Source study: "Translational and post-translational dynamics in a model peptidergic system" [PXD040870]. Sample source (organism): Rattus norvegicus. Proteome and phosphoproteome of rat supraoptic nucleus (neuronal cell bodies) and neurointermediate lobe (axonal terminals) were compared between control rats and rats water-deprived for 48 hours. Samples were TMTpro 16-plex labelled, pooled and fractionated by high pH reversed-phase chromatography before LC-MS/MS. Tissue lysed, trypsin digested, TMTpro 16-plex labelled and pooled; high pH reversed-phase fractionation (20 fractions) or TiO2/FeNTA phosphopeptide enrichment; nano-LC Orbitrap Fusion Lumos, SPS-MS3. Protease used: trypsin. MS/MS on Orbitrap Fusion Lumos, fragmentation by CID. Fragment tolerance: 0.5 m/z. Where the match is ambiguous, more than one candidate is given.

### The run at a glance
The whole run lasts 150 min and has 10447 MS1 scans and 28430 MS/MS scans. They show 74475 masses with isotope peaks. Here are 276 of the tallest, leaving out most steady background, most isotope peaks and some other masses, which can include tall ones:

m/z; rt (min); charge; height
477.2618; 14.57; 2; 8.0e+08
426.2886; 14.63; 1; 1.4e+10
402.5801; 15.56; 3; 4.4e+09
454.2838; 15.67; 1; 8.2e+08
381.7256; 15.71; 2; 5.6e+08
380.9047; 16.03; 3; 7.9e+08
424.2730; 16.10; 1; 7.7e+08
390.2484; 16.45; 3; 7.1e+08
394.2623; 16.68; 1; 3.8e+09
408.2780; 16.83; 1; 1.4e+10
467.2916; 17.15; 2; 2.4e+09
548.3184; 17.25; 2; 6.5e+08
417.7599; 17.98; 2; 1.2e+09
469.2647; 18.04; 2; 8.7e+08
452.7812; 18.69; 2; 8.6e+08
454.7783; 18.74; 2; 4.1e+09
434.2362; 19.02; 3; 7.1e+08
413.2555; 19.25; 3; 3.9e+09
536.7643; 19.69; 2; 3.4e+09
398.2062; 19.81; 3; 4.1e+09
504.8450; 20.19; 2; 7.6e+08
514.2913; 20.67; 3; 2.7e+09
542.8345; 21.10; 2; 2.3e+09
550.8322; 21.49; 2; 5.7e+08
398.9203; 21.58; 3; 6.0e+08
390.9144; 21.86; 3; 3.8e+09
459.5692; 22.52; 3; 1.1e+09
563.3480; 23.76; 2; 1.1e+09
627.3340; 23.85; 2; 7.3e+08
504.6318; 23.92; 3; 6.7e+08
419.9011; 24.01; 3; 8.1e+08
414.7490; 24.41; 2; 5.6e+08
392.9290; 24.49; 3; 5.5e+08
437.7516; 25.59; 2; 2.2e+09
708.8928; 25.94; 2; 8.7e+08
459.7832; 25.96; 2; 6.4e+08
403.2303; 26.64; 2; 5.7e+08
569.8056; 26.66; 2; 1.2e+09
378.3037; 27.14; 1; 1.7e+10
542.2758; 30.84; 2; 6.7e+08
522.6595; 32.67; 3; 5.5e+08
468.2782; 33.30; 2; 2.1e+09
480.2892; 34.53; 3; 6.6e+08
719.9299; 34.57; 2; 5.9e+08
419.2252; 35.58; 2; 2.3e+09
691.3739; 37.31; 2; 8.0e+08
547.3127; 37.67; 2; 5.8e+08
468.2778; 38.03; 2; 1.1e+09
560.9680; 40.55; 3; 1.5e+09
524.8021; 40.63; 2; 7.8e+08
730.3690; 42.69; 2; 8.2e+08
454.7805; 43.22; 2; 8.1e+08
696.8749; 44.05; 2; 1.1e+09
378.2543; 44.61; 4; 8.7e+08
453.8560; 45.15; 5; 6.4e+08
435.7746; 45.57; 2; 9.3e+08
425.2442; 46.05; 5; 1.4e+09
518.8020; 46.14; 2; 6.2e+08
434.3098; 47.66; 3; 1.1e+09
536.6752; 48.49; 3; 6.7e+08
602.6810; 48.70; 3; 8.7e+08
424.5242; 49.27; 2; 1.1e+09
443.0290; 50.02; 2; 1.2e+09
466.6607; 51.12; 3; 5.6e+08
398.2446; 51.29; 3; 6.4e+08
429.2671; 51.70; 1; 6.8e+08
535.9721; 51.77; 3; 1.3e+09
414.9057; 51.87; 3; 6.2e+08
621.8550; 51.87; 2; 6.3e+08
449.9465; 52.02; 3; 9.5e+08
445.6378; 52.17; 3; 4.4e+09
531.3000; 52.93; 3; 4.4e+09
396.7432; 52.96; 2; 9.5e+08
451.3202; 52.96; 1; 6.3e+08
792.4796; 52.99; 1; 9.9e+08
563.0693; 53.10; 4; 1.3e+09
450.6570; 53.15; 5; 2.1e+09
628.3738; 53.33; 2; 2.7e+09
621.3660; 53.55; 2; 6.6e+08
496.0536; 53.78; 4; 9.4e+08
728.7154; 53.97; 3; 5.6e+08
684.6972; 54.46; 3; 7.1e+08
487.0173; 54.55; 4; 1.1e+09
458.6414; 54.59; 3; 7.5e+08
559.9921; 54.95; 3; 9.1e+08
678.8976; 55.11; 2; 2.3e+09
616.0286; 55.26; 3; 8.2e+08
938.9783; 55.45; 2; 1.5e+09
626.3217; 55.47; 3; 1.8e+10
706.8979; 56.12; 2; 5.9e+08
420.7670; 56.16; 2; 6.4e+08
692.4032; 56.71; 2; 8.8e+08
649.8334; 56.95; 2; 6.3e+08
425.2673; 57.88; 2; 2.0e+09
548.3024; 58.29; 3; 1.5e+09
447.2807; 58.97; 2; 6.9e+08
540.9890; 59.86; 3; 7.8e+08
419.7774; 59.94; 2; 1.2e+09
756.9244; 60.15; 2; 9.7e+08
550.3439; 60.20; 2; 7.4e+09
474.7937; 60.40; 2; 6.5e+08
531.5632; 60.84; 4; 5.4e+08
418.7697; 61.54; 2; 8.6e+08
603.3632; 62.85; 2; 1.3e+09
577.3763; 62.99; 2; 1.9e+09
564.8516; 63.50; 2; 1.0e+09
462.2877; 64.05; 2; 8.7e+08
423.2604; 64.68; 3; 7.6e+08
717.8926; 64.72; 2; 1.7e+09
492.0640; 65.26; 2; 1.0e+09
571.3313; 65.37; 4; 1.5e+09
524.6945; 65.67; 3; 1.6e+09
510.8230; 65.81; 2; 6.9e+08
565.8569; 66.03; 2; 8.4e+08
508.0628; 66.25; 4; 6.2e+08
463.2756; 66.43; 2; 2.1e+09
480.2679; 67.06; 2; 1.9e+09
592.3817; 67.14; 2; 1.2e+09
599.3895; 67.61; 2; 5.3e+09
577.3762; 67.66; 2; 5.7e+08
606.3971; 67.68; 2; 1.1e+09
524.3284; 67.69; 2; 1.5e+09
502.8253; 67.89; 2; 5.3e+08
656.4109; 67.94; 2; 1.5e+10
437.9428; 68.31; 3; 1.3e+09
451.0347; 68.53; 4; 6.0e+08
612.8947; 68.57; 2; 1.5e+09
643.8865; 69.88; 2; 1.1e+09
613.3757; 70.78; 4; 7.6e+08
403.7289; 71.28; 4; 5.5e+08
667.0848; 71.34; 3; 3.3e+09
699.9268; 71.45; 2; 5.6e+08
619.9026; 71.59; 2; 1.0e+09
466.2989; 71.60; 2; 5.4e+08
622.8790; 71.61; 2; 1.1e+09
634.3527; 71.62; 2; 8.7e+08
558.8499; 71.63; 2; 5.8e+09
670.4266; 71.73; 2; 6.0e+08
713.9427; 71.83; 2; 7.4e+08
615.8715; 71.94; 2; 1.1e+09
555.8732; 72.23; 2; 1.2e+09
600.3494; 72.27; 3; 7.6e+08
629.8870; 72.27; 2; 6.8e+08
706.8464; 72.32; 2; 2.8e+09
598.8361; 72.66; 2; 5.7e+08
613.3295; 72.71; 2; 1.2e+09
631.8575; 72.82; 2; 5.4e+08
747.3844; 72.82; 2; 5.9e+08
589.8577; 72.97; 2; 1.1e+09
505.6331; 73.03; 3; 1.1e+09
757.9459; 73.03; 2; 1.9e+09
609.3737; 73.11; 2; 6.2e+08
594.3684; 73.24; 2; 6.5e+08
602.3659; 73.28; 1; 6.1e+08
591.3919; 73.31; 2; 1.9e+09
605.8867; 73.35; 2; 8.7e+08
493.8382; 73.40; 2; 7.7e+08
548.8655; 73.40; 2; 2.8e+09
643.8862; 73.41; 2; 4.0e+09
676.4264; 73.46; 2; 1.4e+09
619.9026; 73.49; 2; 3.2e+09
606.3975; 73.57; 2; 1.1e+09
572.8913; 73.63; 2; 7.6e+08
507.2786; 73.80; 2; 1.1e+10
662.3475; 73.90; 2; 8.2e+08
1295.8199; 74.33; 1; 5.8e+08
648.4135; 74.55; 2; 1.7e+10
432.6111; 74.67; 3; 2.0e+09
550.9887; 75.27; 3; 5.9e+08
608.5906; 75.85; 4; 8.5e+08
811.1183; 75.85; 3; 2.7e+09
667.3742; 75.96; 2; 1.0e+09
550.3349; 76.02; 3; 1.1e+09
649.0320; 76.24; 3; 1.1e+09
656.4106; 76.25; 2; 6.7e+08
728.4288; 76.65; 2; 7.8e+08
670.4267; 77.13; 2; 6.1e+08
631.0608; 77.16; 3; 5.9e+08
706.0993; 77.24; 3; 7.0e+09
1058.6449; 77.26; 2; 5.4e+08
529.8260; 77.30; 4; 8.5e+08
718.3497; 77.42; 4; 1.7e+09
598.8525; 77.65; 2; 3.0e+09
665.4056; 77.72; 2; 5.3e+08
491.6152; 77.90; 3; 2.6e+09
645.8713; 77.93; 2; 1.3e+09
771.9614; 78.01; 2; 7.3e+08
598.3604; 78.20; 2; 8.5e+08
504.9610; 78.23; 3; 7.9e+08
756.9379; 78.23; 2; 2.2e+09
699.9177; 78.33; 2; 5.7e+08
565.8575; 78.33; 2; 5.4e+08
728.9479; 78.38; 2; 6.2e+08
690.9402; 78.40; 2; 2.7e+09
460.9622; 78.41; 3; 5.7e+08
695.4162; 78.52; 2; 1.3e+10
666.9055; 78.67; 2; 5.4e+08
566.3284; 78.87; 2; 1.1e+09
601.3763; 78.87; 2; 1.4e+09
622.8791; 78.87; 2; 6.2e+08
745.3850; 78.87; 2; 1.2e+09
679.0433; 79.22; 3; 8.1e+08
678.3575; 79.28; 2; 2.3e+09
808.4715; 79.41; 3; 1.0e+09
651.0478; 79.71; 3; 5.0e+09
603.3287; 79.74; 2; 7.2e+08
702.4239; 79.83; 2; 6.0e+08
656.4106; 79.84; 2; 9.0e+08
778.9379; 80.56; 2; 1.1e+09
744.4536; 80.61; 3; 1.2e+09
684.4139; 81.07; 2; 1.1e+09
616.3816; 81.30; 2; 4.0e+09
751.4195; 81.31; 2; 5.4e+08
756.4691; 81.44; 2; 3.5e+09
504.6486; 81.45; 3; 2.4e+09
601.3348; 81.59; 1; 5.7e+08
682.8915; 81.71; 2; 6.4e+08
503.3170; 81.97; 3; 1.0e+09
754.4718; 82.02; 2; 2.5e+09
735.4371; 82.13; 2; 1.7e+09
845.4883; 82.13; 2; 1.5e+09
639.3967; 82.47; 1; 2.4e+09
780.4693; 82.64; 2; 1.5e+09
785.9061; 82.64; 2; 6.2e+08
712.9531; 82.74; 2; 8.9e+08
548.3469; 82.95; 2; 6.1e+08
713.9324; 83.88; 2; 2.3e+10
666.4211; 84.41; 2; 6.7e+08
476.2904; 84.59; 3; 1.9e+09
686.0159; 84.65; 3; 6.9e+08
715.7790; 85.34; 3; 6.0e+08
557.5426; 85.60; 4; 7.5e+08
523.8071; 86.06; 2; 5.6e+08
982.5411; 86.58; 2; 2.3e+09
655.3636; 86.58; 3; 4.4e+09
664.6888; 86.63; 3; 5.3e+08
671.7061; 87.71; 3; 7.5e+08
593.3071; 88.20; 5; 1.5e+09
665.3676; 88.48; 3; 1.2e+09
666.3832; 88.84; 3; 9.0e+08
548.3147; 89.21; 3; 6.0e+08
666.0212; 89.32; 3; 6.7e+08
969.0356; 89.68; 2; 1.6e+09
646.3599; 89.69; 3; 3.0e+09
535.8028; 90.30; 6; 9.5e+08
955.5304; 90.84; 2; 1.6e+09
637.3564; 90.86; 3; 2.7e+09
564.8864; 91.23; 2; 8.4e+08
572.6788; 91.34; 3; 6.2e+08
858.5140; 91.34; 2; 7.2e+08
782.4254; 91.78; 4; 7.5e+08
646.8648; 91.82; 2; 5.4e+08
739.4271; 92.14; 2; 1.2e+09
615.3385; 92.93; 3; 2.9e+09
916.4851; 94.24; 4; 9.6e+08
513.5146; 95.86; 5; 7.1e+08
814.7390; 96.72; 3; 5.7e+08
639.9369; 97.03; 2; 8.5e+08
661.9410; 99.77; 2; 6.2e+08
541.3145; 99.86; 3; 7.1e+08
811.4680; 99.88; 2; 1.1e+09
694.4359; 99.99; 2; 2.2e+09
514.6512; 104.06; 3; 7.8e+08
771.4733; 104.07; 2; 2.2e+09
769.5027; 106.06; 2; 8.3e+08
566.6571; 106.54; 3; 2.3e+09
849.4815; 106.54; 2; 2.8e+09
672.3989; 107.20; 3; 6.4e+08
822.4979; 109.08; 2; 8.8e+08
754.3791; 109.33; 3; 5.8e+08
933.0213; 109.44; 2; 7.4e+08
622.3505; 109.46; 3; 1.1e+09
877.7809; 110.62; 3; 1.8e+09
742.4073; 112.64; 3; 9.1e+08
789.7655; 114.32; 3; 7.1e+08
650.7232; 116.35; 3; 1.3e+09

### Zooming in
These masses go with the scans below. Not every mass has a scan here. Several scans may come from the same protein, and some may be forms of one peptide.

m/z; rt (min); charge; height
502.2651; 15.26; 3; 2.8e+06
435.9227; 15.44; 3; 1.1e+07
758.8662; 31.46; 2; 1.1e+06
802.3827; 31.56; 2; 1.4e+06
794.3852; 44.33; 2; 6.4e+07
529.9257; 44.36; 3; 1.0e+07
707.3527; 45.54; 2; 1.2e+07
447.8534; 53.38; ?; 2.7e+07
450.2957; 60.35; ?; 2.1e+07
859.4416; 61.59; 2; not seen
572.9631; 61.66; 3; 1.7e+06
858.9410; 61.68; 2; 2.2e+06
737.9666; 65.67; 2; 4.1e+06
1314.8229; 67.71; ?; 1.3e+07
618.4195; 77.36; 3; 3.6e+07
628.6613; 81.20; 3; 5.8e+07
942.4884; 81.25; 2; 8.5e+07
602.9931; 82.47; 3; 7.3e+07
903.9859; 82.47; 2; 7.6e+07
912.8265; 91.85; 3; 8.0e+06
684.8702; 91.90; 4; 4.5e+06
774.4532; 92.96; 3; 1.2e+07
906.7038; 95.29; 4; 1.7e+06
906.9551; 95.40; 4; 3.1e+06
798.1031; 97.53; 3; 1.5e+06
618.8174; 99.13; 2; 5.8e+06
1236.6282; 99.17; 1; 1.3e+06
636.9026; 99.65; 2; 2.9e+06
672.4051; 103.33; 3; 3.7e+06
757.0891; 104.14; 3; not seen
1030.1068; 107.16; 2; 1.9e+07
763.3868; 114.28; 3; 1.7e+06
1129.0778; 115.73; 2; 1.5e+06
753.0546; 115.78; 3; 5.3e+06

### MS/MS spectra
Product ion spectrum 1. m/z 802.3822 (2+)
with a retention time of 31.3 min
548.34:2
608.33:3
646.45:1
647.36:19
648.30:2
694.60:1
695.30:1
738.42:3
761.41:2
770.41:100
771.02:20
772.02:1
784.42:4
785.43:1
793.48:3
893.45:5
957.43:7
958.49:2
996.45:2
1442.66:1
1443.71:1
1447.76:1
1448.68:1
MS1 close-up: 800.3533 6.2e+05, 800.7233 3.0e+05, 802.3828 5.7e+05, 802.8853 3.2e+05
Shortlist:
1. (+304.21)-SSESM(+15.99)DSGAGSIR (prob. 75%)
Protein: ATPase inhibitor, mitochondrial (Atp5if1, Q03344), if the peptide is right
Peak labels: 608.33 = b3, 647.36 = y7, 648.30 = y7 isotope, 793.48 = prec-H2O++, 957.43 = b6, 958.49 = b6 isotope

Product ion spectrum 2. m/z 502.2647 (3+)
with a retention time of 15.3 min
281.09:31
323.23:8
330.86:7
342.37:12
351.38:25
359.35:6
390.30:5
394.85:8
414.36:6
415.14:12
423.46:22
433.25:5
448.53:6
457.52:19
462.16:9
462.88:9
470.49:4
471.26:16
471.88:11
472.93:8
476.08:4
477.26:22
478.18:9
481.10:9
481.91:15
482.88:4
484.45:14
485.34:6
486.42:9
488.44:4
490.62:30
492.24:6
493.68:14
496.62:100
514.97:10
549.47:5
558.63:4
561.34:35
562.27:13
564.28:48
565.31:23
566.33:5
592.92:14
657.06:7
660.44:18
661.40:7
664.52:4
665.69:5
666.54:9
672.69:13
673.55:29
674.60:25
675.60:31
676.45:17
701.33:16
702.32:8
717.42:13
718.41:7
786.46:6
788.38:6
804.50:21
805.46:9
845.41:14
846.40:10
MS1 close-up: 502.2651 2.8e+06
Shortlist:
1. (+304.21)-AGAGVGSHSSSQR (prob. 99%)
Protein: Neurexin-2 (Nrxn2, Q63374)
Peak labels: 351.38 = y6++, 359.35 = b6++, 390.30 = y3, 394.85 = y7++, 423.46 = y8++, 433.25 = b2, 471.26 = b8++, 477.26 = y4, 478.18 = y4 isotope, 496.62 = prec-H2O+++, 514.97 = b9++, 561.34 = b4, 562.27 = b4 isotope, 564.28 = y5, 592.92 = b11-H2O++, 660.44 = b5, 661.40 = b5 isotope, 701.33 = y6, 702.32 = y6 isotope, 717.42 = b6, 718.41 = b6 isotope, 786.46 = b7-H2O, 788.38 = y7, 804.50 = b7, 805.46 = b7 isotope, 845.41 = y8

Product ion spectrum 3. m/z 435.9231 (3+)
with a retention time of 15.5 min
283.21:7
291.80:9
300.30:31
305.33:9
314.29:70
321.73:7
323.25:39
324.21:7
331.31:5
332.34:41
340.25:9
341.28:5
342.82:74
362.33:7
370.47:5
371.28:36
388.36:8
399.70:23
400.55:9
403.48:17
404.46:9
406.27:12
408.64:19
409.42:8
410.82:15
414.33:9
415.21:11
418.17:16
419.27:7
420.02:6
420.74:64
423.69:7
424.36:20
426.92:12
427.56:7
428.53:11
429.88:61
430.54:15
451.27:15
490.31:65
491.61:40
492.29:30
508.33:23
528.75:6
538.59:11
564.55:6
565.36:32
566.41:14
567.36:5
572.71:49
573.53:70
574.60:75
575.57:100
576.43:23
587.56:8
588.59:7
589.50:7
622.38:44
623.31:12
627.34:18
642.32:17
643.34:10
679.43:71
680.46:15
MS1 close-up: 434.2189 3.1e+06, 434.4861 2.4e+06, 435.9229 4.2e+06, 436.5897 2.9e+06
Shortlist:
1. (+304.21)-GQHGGGGK(+304.21) (prob. 99%)
Protein: Poly [ADP-ribose] polymerase 1 (Parp1, P27008)
Peak labels: 283.21 = y3++, 314.29 = b3++, 340.25 = y5++, 342.82 = b4++, 371.28 = b5++, 399.70 = b6++, 408.64 = y6++, 429.88 = prec-H2O+++, 451.27 = y1, 490.31 = b2, 508.33 = y2, 565.36 = y3, 566.41 = y3 isotope, 622.38 = y4, 623.31 = y4 isotope, 627.34 = b3, 679.43 = y5, 680.46 = y5 isotope

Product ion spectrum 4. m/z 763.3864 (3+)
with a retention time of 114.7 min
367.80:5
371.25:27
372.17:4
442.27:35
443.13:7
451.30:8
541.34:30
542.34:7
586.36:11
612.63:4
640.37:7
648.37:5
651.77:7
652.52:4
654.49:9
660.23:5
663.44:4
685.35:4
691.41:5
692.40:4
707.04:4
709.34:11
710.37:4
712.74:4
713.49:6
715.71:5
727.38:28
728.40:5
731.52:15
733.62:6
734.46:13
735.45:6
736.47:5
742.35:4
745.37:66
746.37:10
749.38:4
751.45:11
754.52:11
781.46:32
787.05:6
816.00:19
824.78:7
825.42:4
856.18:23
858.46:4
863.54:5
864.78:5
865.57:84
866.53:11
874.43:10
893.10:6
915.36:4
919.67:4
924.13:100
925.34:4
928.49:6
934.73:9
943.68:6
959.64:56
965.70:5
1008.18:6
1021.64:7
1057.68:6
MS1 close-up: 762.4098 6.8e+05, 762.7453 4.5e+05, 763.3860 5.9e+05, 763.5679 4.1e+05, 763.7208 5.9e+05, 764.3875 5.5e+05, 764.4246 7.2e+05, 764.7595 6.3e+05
Shortlist:
1. (+304.21)-TM(+15.99)DIFNEMQMSVVAPVR (prob. 95%)
2. (+304.21)-TMDIFNEM(+15.99)QMSVVAPVR (prob. 5%)
The site of the modification is ambiguous.
Protein: Reticulon-4 (Rtn4, Q9JK11)
Peak labels for the first candidate: 371.25 = y3, 372.17 = y3 isotope, 442.27 = y4, 443.13 = y4 isotope, 541.34 = y5, 542.34 = y5 isotope, 586.36 = b7++, 651.77 = b8++, 709.34 = y7-H2O, 727.38 = y7, 728.40 = y7 isotope, 745.37 = y13-H2O++, 754.52 = y13++, 781.46 = b10++ or b4, 816.00 = b11-H2O++, 858.46 = y8, 865.57 = b12-H2O++, 874.43 = b12++, 924.13 = b13++, 928.49 = b5, 959.64 = b14++

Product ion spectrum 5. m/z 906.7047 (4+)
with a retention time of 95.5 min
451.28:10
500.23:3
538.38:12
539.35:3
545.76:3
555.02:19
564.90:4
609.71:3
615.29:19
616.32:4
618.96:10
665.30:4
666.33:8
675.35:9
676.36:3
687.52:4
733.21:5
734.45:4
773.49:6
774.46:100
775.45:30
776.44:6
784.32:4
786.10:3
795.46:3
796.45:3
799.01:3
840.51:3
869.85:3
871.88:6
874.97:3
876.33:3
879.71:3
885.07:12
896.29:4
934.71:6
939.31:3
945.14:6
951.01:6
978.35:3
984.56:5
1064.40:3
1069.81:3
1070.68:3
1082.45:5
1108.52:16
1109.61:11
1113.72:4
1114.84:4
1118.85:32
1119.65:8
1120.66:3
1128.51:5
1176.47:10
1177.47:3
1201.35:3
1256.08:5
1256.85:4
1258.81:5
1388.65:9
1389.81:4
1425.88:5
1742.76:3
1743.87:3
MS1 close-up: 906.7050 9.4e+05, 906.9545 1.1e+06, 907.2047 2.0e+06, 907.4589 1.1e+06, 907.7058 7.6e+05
Shortlist:
1. (+304.21)-AEGLVPLEC(+57.02)DPPSSVSDTTQQPSEEQSK(+304.21) (prob. 99%)
Protein: AN1-type zinc finger protein 6 (Zfand6, Q6DGF4)
Peak labels: 451.28 = y1, 538.38 = y2, 539.35 = y2 isotope, 555.02 = y7++, 618.96 = y8++, 666.33 = y3, 675.35 = b4, 676.36 = b4 isotope, 774.46 = b5, 775.45 = b5 isotope, 795.46 = y4, 869.85 = b14-H2O++, 885.07 = y13++, 984.56 = b7, 1108.52 = y7, 1109.61 = y7 isotope, 1113.72 = b8, 1118.85 = y18++, 1176.47 = y19++, 1256.08 = y20++, 1258.81 = b21++, 1388.65 = b10, 1389.81 = b10 isotope

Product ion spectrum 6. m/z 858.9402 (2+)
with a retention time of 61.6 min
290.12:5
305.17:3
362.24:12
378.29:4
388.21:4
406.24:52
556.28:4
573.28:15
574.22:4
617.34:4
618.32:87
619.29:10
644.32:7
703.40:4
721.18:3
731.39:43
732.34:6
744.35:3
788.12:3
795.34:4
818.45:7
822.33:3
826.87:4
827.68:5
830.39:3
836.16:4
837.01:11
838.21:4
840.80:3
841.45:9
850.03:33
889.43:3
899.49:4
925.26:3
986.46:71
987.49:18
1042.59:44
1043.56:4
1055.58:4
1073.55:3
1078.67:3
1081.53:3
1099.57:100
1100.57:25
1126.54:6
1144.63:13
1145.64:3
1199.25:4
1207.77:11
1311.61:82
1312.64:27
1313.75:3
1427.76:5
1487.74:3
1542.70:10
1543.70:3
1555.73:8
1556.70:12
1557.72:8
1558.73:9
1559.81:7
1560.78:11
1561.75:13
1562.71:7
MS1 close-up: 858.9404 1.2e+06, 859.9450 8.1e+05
Shortlist:
1. (+304.21)-TPDIPASSAPGEDR (prob. 99%)
Protein: Rho guanine nucleotide exchange factor 26 (Arhgef26, D4A1D2)
Peak labels: 290.12 = y2, 378.29 = a1, 406.24 = b1, 556.28 = y5-NH3, 573.28 = y5, 574.22 = y5 isotope, 618.32 = b3, 619.29 = b3 isotope, 644.32 = y6, 703.40 = a4, 731.39 = b4 or y7, 818.45 = y8, 850.03 = prec-H2O++, 889.43 = y9, 899.49 = b6, 986.46 = y10, 987.49 = y10 isotope, 1055.58 = b8-H2O, 1073.55 = b8, 1081.53 = y11-H2O, 1099.57 = y11, 1100.57 = y11 isotope, 1126.54 = b9-H2O, 1144.63 = b9, 1145.64 = b9 isotope, 1311.61 = y13, 1312.64 = y13 isotope, 1427.76 = b12, 1542.70 = b13, 1543.70 = b13 isotope

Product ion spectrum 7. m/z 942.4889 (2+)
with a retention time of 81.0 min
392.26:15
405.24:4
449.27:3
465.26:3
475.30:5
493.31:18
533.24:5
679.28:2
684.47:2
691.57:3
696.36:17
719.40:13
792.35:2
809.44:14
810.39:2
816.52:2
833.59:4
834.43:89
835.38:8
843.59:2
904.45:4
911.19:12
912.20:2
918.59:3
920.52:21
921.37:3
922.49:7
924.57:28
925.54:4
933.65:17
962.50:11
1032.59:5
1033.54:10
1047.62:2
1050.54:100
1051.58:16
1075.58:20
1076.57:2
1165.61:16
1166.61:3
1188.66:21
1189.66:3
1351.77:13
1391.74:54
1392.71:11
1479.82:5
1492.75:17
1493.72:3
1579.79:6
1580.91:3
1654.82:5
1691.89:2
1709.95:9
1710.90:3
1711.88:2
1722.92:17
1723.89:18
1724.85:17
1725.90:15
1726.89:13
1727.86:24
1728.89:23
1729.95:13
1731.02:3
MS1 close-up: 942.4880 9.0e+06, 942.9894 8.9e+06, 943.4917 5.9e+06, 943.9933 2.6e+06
Shortlist:
1. (+304.21)-STPEDQILYQTER (prob. 99%)
Protein: Malectin (Mlec, Q5FVQ4)
Peak labels: 392.26 = b1, 405.24 = y3, 465.26 = a2, 475.30 = b2-H2O, 493.31 = b2, 533.24 = y4, 679.28 = y5-NH3, 696.36 = y5, 719.40 = b4, 792.35 = y6-NH3, 809.44 = y6, 810.39 = y6 isotope, 816.52 = b5-H2O, 834.43 = b5, 835.38 = b5 isotope, 904.45 = y7-H2O, 922.49 = y7, 933.65 = prec-H2O++, 962.50 = b6, 1032.59 = y8-H2O, 1033.54 = y8-NH3, 1047.62 = a7, 1050.54 = y8, 1051.58 = y8 isotope, 1075.58 = b7, 1076.57 = b7 isotope, 1165.61 = y9, 1166.61 = y9 isotope, 1188.66 = b8, 1189.66 = b8 isotope, 1351.77 = b9, 1391.74 = y11, 1392.71 = y11 isotope, 1479.82 = b10, 1492.75 = y12, 1493.72 = y12 isotope, 1691.89 = b12-H2O, 1709.95 = b12, 1710.90 = b12 isotope

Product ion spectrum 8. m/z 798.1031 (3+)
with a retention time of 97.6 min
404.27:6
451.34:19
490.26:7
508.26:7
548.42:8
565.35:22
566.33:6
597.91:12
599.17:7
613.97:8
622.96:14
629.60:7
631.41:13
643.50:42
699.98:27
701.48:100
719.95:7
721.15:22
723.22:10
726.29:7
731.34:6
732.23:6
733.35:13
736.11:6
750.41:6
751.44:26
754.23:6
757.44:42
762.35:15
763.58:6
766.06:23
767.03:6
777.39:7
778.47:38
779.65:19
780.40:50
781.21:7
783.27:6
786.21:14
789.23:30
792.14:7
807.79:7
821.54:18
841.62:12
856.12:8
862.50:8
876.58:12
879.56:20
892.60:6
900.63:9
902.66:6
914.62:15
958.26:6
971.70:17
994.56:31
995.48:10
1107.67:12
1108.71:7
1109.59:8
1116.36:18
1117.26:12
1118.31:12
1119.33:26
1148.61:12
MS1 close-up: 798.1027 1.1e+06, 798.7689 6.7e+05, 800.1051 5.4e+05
Shortlist:
1. (+304.21)-GGVLFPGTDHIDQWNK(+304.21) (prob. 99%)
Protein: Stress-activated protein kinase JNK (A0A1L1WKJ1)
Peak labels: 451.34 = y1, 490.26 = a3, 508.26 = b8-H2O++, 548.42 = y2-NH3, 565.35 = y2, 566.33 = y2 isotope, 622.96 = y7++, 631.41 = b4, 643.50 = b10++, 699.98 = b11++, 751.44 = y3, 757.44 = b12++, 778.47 = b5, 779.65 = b5 isotope, 821.54 = b13++, 862.50 = y4-NH3, 879.56 = y4, 914.62 = b14++ or b7-H2O, 971.70 = b15++, 994.56 = y5, 995.48 = y5 isotope, 1107.67 = y6, 1108.71 = y6 isotope, 1148.61 = b9

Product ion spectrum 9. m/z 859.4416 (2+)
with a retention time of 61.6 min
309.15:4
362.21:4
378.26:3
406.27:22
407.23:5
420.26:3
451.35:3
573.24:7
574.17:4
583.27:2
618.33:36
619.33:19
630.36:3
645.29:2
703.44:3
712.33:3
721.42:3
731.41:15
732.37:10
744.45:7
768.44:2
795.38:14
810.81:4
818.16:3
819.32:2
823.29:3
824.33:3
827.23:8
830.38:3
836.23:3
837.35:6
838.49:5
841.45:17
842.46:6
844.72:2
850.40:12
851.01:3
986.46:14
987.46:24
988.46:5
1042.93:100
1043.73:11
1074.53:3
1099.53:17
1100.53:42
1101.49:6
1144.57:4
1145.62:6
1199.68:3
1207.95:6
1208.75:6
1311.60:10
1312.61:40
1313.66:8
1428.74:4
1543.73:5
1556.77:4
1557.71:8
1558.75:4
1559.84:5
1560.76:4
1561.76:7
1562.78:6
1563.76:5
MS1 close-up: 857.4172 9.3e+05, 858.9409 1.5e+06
Shortlist:
1. (+304.21)-TPDIPASSAPGEDR at M+1 (prob. 50%)
Protein: Rho guanine nucleotide exchange factor 26 (Arhgef26, D4A1D2), if the peptide is right
Peak labels: 378.26 = a1, 406.27 = b1, 407.23 = b1 isotope, 573.24 = y5, 618.33 = b3, 619.33 = b3 isotope, 703.44 = a4, 731.41 = b4 or y7, 986.46 = y10, 1099.53 = y11, 1144.57 = b9, 1311.60 = y13

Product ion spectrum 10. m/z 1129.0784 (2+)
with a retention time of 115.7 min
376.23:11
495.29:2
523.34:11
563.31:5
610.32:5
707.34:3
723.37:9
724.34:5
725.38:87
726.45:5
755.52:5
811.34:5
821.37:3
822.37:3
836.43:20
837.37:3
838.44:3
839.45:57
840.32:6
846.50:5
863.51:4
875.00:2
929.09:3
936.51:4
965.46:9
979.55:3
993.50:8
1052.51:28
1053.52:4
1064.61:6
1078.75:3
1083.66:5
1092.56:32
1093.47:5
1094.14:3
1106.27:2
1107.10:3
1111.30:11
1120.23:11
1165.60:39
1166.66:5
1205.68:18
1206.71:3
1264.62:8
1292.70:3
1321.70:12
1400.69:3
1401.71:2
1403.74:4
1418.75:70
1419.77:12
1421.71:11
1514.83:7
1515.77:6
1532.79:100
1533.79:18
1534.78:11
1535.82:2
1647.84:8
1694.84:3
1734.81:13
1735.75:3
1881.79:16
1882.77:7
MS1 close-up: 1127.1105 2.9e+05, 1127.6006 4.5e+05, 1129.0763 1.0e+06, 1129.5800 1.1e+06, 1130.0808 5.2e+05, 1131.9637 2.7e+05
Shortlist:
1. (+304.21)-AFSDNPGVLSELC(+57.02)STLSR (prob. 99%)
Protein: Armadillo repeat-containing protein 6 (Armc6, A0A9K3Y7P0)
Peak labels: 376.23 = b1, 495.29 = a2, 523.34 = b2, 563.31 = y5, 610.32 = b3, 707.34 = b4-H2O, 723.37 = y6, 724.34 = y6 isotope, 725.38 = b4, 726.45 = b4 isotope, 811.34 = a5, 821.37 = b5-H2O, 822.37 = b5-NH3, 836.43 = y7, 837.37 = y7 isotope, 839.45 = b5, 840.32 = b5 isotope, 936.51 = b6, 965.46 = y8, 993.50 = b7, 1052.51 = y9, 1053.52 = y9 isotope, 1064.61 = a8, 1092.56 = b8, 1093.47 = b8 isotope, 1120.23 = prec-H2O++, 1165.60 = y10, 1166.66 = y10 isotope, 1205.68 = b9, 1206.71 = b9 isotope, 1264.62 = y11, 1292.70 = b10, 1321.70 = y12, 1400.69 = y13-H2O, 1403.74 = b11-H2O, 1418.75 = y13, 1419.77 = y13 isotope, 1421.71 = b11, 1514.83 = y14-H2O, 1532.79 = y14, 1533.79 = y14 isotope, 1647.84 = y15, 1694.84 = b13, 1734.81 = y16, 1735.75 = y16 isotope, 1881.79 = y17

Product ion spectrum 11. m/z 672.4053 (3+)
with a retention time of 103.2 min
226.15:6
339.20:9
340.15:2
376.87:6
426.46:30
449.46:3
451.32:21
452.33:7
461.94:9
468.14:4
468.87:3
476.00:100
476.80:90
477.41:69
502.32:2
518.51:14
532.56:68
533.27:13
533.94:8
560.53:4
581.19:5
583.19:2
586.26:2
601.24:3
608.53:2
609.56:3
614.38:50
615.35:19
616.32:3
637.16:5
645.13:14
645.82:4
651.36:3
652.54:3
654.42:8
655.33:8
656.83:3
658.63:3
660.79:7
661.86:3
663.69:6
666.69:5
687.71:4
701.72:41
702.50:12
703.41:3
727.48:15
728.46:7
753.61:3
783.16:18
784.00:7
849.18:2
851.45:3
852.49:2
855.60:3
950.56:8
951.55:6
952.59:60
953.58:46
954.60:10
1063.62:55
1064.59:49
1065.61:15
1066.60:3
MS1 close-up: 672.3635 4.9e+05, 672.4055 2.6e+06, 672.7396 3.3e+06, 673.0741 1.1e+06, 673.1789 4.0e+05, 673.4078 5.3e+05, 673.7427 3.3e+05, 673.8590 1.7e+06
Shortlist:
1. (+304.21)-HFYVVIPQIYK(+304.21) (prob. 99%)
Protein: Formin-binding protein 1-like (Fnbp1l, Q2HWF0)
Peak labels: 226.15 = y1++, 426.46 = b4++, 451.32 = y1, 452.33 = y1 isotope, 476.00 = b5++, 532.56 = b6++, 533.27 = y6++, 614.38 = y2, 615.35 = y2 isotope, 645.13 = b8++, 701.72 = b9++, 727.48 = y3, 728.46 = y3 isotope, 783.16 = b10++, 851.45 = b4, 855.60 = y4, 950.56 = b5, 951.55 = b5 isotope, 952.59 = y5, 953.58 = y5 isotope, 1063.62 = b6

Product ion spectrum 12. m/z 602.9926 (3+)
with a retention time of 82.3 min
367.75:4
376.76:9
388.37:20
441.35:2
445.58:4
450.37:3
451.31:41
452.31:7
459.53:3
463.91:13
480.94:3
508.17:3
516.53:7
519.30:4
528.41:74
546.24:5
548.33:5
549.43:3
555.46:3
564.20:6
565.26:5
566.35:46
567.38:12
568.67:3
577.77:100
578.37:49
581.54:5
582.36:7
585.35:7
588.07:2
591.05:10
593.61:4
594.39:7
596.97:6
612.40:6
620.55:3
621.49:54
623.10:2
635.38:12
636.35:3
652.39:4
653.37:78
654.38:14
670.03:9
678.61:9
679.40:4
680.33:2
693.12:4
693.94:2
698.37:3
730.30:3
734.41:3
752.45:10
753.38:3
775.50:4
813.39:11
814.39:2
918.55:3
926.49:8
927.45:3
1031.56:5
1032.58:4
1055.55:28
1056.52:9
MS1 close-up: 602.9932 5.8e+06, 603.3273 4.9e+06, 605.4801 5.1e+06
Shortlist:
1. (+304.21)-EYTDLEVSDK(+304.21) (prob. 99%)
Protein: Reticulon-4 (Rtn4, Q9JK11)
Peak labels: 376.76 = y4++, 441.35 = y5++, 451.31 = y1, 452.31 = y1 isotope, 463.91 = b5++, 528.41 = b6++, 548.33 = y2-H2O, 555.46 = y7++, 566.35 = y2, 567.38 = y2 isotope, 577.77 = b7++, 621.49 = b8++, 635.38 = y3-H2O, 653.37 = y3, 654.38 = y3 isotope, 670.03 = b9-H2O++, 678.61 = y9-H2O++ or b9++, 698.37 = b3, 734.41 = y4-H2O, 752.45 = y4, 753.38 = y4 isotope, 813.39 = b4, 814.39 = b4 isotope, 926.49 = b5, 927.45 = b5 isotope, 1055.55 = b6, 1056.52 = b6 isotope

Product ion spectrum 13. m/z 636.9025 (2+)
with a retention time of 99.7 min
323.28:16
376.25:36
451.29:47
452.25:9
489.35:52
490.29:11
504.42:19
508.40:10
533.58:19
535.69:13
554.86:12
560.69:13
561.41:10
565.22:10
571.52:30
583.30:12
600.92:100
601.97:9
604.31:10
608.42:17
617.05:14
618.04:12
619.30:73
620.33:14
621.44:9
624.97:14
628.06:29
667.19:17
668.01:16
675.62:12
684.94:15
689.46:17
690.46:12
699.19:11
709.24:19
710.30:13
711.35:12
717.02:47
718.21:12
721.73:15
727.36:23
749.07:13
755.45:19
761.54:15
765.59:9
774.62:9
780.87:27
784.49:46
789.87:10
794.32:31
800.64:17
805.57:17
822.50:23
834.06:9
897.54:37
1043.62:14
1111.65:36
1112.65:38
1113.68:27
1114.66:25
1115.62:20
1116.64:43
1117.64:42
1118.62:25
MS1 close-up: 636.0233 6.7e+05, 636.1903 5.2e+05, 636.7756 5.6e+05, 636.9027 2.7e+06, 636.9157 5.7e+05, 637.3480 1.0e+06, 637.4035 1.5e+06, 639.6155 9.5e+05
Shortlist: unknown

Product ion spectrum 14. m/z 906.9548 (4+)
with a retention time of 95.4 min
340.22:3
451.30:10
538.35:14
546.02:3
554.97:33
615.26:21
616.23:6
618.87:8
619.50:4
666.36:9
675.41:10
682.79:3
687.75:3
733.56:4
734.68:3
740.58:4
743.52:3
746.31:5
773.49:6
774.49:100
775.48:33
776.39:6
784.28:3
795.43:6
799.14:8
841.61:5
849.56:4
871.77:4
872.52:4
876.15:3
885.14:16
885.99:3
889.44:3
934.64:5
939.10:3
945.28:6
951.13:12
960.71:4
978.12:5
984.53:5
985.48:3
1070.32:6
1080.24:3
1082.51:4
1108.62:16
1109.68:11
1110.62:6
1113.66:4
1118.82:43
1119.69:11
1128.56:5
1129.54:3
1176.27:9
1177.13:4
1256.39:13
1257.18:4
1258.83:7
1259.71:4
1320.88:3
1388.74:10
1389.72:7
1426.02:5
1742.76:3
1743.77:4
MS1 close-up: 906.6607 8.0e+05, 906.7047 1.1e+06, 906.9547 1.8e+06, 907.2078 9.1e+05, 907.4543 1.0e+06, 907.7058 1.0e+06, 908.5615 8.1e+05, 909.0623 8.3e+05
Shortlist:
1. (+304.21)-AEGLVPLEC(+57.02)DPPSSVSDTTQQPSEEQSK(+304.21) at M+1 (prob. 99%)
Protein: AN1-type zinc finger protein 6 (Zfand6, Q6DGF4)
Peak labels: 451.30 = y1, 538.35 = y2, 554.97 = y7++, 618.87 = y8++, 666.36 = y3, 675.41 = b4, 733.56 = y10++, 774.49 = b5, 775.48 = b5 isotope, 795.43 = y4, 841.61 = y12++, 885.14 = y13++, 934.64 = y14++, 978.12 = y15++, 984.53 = b7, 985.48 = b7 isotope, 1070.32 = y17++, 1080.24 = b18++, 1108.62 = y7, 1109.68 = y7 isotope, 1113.66 = b8, 1118.82 = y18++, 1176.27 = y19++, 1256.39 = y20++, 1258.83 = b21++, 1320.88 = y21++, 1388.74 = b10, 1389.72 = b10 isotope

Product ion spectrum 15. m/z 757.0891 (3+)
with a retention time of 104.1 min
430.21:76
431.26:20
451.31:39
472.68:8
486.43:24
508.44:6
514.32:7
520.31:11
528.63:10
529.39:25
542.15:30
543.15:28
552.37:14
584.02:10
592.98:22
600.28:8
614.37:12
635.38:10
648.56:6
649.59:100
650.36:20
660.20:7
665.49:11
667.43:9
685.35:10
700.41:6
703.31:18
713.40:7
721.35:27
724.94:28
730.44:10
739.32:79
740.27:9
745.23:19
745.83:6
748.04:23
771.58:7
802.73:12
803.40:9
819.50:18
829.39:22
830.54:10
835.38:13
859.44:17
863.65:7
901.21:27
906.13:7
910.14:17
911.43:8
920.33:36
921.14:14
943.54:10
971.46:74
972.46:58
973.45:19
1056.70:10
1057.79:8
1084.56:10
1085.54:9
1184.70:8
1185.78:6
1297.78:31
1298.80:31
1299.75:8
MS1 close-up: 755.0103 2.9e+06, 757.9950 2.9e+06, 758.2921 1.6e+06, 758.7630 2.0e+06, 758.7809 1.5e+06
Shortlist:
1. (+304.21)-YYR(+0.98)APEVILGMGYK(+304.21) (prob. 70%)
Protein: Stress-activated protein kinase JNK (A0A1L1WKJ1) (or a close relative), if the peptide is right
Peak labels: 430.21 = b4++ or y5++, 451.31 = y1, 592.98 = b7++ or y8++, 614.37 = y2, 648.56 = y9-H2O++, 649.59 = b8++, 771.58 = b3-NH3, 859.44 = y5 or b4, 910.14 = b13++, 1184.70 = y8 or b7, 1297.78 = b8, 1298.80 = b8 isotope

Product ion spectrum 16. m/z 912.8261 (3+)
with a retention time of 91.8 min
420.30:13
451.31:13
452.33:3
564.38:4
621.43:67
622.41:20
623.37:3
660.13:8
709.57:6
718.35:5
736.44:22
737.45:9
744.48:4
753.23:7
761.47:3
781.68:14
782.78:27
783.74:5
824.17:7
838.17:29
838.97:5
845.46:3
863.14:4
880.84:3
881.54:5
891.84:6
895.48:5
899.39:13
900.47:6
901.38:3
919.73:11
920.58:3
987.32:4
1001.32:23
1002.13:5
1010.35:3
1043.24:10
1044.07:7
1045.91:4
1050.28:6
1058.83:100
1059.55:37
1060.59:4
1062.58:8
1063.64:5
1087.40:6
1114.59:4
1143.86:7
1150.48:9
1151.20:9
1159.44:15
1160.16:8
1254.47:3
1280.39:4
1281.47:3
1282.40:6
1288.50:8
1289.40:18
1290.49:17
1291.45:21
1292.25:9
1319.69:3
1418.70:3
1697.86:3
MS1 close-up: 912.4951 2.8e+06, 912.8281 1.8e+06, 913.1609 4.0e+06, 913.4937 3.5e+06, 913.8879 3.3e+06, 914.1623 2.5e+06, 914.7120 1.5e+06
Shortlist:
1. (+304.21)-DQGRPFQGQVSGLYYN(+0.98)GLK(+304.21) (prob. 99%)
Protein: Neurexin-2 (Nrxn2, Q63374)
Peak labels: 420.30 = b1, 451.31 = y1, 452.33 = y1 isotope, 564.38 = y2, 621.43 = y3, 622.41 = y3 isotope, 660.13 = b9++ or y9++, 709.57 = b10++, 718.35 = y4-H2O, 736.44 = y4, 737.45 = y4 isotope, 761.47 = b4, 781.68 = b12++, 838.17 = b13++, 881.54 = y5-H2O, 899.39 = y5, 900.47 = y5 isotope, 919.73 = b14++, 1001.32 = b15++, 1058.83 = b16++, 1062.58 = y6, 1063.64 = y6 isotope, 1159.44 = y18++, 1319.69 = y9, 1418.70 = y10

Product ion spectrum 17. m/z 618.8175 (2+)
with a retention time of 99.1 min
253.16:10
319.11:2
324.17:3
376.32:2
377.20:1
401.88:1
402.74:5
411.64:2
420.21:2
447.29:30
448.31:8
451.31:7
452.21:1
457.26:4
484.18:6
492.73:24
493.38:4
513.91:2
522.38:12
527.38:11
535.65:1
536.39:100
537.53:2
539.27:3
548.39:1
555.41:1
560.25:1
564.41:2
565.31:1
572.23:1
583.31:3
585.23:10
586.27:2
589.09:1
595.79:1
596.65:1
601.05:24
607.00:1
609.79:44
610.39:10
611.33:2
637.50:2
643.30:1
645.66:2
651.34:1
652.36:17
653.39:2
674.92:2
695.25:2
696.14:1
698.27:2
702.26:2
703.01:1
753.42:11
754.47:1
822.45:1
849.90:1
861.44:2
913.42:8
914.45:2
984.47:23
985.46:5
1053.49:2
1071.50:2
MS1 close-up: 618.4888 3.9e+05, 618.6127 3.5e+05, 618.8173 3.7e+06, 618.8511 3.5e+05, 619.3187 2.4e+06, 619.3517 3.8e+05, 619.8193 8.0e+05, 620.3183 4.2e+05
Shortlist:
1. (+304.21)-AYITC(+57.02)ASF (prob. 99%)
Protein: Reticulon-4 (Rtn4, Q9JK11)
Peak labels: 253.16 = y2, 324.17 = y3, 376.32 = b1, 484.18 = y4, 539.27 = b2, 585.23 = y5, 586.27 = y5 isotope, 609.79 = prec-H2O++, 652.36 = b3, 653.39 = b3 isotope, 698.27 = y6, 753.42 = b4, 754.47 = b4 isotope, 913.42 = b5, 914.45 = b5 isotope, 984.47 = b6, 985.46 = b6 isotope

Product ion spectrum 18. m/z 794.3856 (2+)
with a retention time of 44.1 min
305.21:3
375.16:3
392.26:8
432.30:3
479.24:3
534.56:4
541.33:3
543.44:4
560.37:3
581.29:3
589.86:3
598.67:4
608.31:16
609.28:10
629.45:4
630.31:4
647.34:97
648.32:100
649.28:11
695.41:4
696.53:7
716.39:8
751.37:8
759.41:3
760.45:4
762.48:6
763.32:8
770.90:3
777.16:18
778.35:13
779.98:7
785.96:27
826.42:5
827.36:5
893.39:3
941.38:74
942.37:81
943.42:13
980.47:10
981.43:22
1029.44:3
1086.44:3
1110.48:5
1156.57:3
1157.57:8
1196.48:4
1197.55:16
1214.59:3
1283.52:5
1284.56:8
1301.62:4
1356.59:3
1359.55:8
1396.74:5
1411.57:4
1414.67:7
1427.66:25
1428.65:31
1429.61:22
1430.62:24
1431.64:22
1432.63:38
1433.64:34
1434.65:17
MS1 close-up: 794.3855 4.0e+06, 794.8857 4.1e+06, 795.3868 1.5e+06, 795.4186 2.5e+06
Shortlist:
1. (+304.21)-SSESMDSGAGSIR (prob. 99%)
Protein: ATPase inhibitor, mitochondrial (Atp5if1, Q03344)
Peak labels: 375.16 = y3, 392.26 = b1, 432.30 = y4, 479.24 = b2, 560.37 = y6, 608.31 = b3, 629.45 = y7-H2O, 647.34 = y7, 695.41 = b4, 762.48 = y8, 826.42 = b5, 893.39 = y9, 941.38 = b6, 980.47 = y10, 1156.57 = b9, 1196.48 = y12

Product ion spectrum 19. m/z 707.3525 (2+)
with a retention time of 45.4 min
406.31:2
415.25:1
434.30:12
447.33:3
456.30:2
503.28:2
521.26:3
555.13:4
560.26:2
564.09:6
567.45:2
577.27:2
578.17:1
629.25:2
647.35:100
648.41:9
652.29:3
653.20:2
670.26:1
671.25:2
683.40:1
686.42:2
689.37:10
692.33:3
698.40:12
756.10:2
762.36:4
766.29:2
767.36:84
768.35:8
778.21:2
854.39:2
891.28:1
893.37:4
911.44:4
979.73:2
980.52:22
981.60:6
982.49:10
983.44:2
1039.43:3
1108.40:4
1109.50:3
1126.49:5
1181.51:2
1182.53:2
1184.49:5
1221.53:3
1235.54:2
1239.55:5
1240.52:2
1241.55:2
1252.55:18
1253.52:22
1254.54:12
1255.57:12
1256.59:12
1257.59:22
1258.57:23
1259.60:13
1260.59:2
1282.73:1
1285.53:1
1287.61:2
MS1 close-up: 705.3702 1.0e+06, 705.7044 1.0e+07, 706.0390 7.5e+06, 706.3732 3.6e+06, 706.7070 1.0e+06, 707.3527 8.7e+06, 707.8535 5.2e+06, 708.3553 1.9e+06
Compared with scan 18, the neutral mass is about 174.07 Da lighter. Recurring here: scan 18's y6, y7, y8 and y10. Moved by the same mass: scan 18's b3 to 434.30 (b1 here), b4 to 521.26 (b2 here), b5 to 652.29 (b3 here), b6 to 767.36 (b4 here), b9 to 982.49 (b7 here).
Shortlist:
1. (+304.21)-ESMDSGAGSIR (prob. 99%)
Protein: ATPase inhibitor, mitochondrial (Atp5if1, Q03344)
Peak labels: 434.30 = b1, 447.33 = y9++, 521.26 = b2, 560.26 = y6, 629.25 = y7-H2O, 647.35 = y7, 648.41 = y7 isotope, 652.29 = b3, 653.20 = b3 isotope, 698.40 = prec-H2O++, 762.36 = y8, 767.36 = b4, 768.35 = b4 isotope, 854.39 = b5, 911.44 = b6, 980.52 = y10, 981.60 = y10 isotope, 982.49 = b7, 983.44 = b7 isotope, 1039.43 = b8, 1108.40 = b9-H2O, 1126.49 = b9, 1221.53 = b10-H2O, 1239.55 = b10, 1240.52 = b10 isotope

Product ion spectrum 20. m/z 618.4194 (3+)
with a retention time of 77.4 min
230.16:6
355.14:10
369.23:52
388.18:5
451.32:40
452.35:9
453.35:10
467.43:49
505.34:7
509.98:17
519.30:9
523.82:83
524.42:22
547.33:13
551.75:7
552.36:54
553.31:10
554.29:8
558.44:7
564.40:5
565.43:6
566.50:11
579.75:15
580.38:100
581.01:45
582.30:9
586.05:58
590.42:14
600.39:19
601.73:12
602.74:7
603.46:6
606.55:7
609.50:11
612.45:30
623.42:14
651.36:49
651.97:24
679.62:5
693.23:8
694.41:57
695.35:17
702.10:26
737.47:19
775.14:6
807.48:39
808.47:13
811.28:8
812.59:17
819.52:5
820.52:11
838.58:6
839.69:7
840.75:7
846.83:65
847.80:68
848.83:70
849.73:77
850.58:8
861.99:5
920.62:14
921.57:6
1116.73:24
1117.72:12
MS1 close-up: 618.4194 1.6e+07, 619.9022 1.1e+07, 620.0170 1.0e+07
Shortlist:
1. (+304.21)-K(+304.21)PVIIAATK(+304.21) (prob. 99%)
Protein: Rho GTPase-activating protein 5 (Arhgap5, A6HBI5)
Peak labels: 369.23 = b1++, 451.32 = y1, 452.35 = y1 isotope, 467.43 = b3++, 523.82 = b4++, 552.36 = y2, 553.31 = y2 isotope, 580.38 = b5++, 612.45 = prec-H2O+++, 623.42 = y3, 651.36 = b7++, 694.41 = y4, 695.35 = y4 isotope, 702.10 = b8++, 737.47 = b1, 807.48 = y5, 808.47 = y5 isotope, 920.62 = y6, 921.57 = y6 isotope, 1116.73 = y8, 1117.72 = y8 isotope

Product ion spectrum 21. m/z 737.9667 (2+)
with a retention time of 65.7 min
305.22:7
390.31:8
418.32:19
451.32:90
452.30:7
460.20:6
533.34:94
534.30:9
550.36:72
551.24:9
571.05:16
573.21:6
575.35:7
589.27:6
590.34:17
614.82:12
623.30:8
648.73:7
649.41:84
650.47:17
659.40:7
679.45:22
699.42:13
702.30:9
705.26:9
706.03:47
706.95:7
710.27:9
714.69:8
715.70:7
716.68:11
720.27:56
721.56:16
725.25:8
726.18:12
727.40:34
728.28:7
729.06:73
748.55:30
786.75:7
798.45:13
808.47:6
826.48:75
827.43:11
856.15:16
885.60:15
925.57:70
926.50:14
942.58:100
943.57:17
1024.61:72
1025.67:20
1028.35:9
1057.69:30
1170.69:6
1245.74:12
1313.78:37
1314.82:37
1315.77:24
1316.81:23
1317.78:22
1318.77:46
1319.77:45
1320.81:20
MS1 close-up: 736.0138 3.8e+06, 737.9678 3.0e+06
Shortlist:
1. (+304.21)-LN(+0.98)GHVVVK(+304.21) (prob. 99%)
Protein: Malectin (Mlec, Q5FVQ4)
Peak labels: 390.31 = a1, 418.32 = b1, 451.32 = y1, 452.30 = y1 isotope, 533.34 = b2, 534.30 = b2 isotope, 550.36 = y2, 551.24 = y2 isotope, 573.21 = b3-NH3, 590.34 = b3, 649.41 = y3, 650.47 = y3 isotope, 699.42 = a4, 727.40 = b4, 728.28 = b4 isotope, 729.06 = prec-H2O++, 748.55 = y4, 798.45 = a5, 808.47 = b5-H2O, 826.48 = b5, 827.43 = b5 isotope, 885.60 = y5, 925.57 = b6, 926.50 = b6 isotope, 942.58 = y6, 943.57 = y6 isotope, 1024.61 = b7, 1025.67 = b7 isotope, 1057.69 = y7

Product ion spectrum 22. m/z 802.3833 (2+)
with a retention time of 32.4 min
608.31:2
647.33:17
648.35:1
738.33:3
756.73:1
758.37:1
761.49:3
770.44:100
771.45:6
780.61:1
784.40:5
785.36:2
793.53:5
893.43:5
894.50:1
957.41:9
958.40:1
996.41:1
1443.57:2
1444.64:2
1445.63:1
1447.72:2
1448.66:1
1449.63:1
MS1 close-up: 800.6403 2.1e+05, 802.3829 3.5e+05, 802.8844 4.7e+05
Shortlist:
1. (+304.21)-SSESM(+15.99)DSGAGSIR (prob. 50%)
Protein: ATPase inhibitor, mitochondrial (Atp5if1, Q03344), if the peptide is right
Peak labels: 608.31 = b3, 647.33 = y7, 648.35 = y7 isotope, 793.53 = prec-H2O++, 957.41 = b6, 958.40 = b6 isotope

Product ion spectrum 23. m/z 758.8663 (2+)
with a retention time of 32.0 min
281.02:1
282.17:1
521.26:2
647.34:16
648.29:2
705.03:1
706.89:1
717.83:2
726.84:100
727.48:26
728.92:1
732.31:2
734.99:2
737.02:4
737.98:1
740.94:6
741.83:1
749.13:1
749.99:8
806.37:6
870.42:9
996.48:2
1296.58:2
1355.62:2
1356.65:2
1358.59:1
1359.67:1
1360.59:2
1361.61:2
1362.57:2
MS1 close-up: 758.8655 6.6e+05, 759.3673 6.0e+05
Shortlist:
1. (+304.21)-SESM(+15.99)DSGAGSIR (prob. 60%)
Protein: ATPase inhibitor, mitochondrial (Atp5if1, Q03344), if the peptide is right
Peak labels: 521.26 = b2, 647.34 = y7, 648.29 = y7 isotope, 727.48 = a4, 749.99 = prec-H2O++, 870.42 = b5

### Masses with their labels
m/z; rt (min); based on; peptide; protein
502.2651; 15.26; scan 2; (+304.21)-AGAGVGSHSSSQR; Nrxn2
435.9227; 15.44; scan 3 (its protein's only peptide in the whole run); (+304.21)-GQHGGGGK(+304.21); Parp1 (rests on one peptide)
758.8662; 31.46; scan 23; (+304.21)-SESM(+15.99)DSGAGSIR (uncertain); Atp5if1, if the peptide is right
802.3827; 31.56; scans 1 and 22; (+304.21)-SSESM(+15.99)DSGAGSIR (uncertain); Atp5if1, if the peptide is right
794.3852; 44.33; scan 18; (+304.21)-SSESMDSGAGSIR; Atp5if1
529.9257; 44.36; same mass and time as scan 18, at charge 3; (+304.21)-SSESMDSGAGSIR; Atp5if1
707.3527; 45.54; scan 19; (+304.21)-ESMDSGAGSIR; Atp5if1
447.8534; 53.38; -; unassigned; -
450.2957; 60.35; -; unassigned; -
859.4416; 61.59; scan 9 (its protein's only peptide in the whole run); (+304.21)-TPDIPASSAPGEDR at M+1 (only a guess); Arhgef26, if the peptide is right (rests on one peptide)
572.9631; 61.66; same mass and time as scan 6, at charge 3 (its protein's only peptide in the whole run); (+304.21)-TPDIPASSAPGEDR; Arhgef26 (rests on one peptide)
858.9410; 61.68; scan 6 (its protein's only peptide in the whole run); (+304.21)-TPDIPASSAPGEDR; Arhgef26 (rests on one peptide)
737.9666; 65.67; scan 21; (+304.21)-LN(+0.98)GHVVVK(+304.21); Mlec
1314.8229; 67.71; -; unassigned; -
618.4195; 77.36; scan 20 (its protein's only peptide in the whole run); (+304.21)-K(+304.21)PVIIAATK(+304.21); Arhgap5 (rests on one peptide)
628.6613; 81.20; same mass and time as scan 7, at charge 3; (+304.21)-STPEDQILYQTER; Mlec
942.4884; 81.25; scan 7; (+304.21)-STPEDQILYQTER; Mlec
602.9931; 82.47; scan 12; (+304.21)-EYTDLEVSDK(+304.21); Rtn4
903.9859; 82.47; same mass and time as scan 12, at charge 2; (+304.21)-EYTDLEVSDK(+304.21); Rtn4
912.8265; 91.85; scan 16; (+304.21)-DQGRPFQGQVSGLYYN(+0.98)GLK(+304.21); Nrxn2
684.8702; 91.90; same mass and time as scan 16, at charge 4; (+304.21)-DQGRPFQGQVSGLYYN(+0.98)GLK(+304.21); Nrxn2
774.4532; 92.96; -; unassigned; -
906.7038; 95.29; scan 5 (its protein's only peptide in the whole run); (+304.21)-AEGLVPLEC(+57.02)DPPSSVSDTTQQPSEEQSK(+304.21); Zfand6 (rests on one peptide)
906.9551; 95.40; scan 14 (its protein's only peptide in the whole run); (+304.21)-AEGLVPLEC(+57.02)DPPSSVSDTTQQPSEEQSK(+304.21) at M+1; Zfand6 (rests on one peptide)
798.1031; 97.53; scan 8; (+304.21)-GGVLFPGTDHIDQWNK(+304.21); Stress-activated protein kinase JNK (A0A1L1WKJ1)
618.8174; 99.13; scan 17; (+304.21)-AYITC(+57.02)ASF; Rtn4
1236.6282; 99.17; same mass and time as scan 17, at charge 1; (+304.21)-AYITC(+57.02)ASF; Rtn4
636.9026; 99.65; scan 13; unassigned; -
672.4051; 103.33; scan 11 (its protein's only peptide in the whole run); (+304.21)-HFYVVIPQIYK(+304.21); Fnbp1l (rests on one peptide)
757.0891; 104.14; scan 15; (+304.21)-YYR(+0.98)APEVILGMGYK(+304.21) (uncertain); Stress-activated protein kinase JNK (A0A1L1WKJ1) (or a close relative), if the peptide is right
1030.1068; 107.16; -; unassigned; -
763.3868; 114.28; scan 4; (+304.21)-TM(+15.99)DIFNEMQMSVVAPVR (site uncertain); Rtn4
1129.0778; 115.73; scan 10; (+304.21)-AFSDNPGVLSELC(+57.02)STLSR; Armc6
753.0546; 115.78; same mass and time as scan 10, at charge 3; (+304.21)-AFSDNPGVLSELC(+57.02)STLSR; Armc6

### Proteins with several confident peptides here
- Scans 2 and 16: 2 peptides of Neurexin-2 (Nrxn2, Q63374). These scans cover residues 538-550 and 1304-1322 of its 1715 residues.
- Scans 4, 12 and 17: 3 peptides of Reticulon-4 (Rtn4, Q9JK11). These scans cover residues 347-363, 439-446 and 861-870 of its 1163 residues.
- Scans 7 and 21: 2 peptides of Malectin (Mlec, Q5FVQ4). These scans cover residues 90-102 and 143-150 of its 291 residues.
- Scans 18 and 19: 2 peptides of ATPase inhibitor, mitochondrial (Atp5if1, Q03344). These scans cover residues 29-41 of its 107 residues. Scans 1, 22 and 23 may belong here too.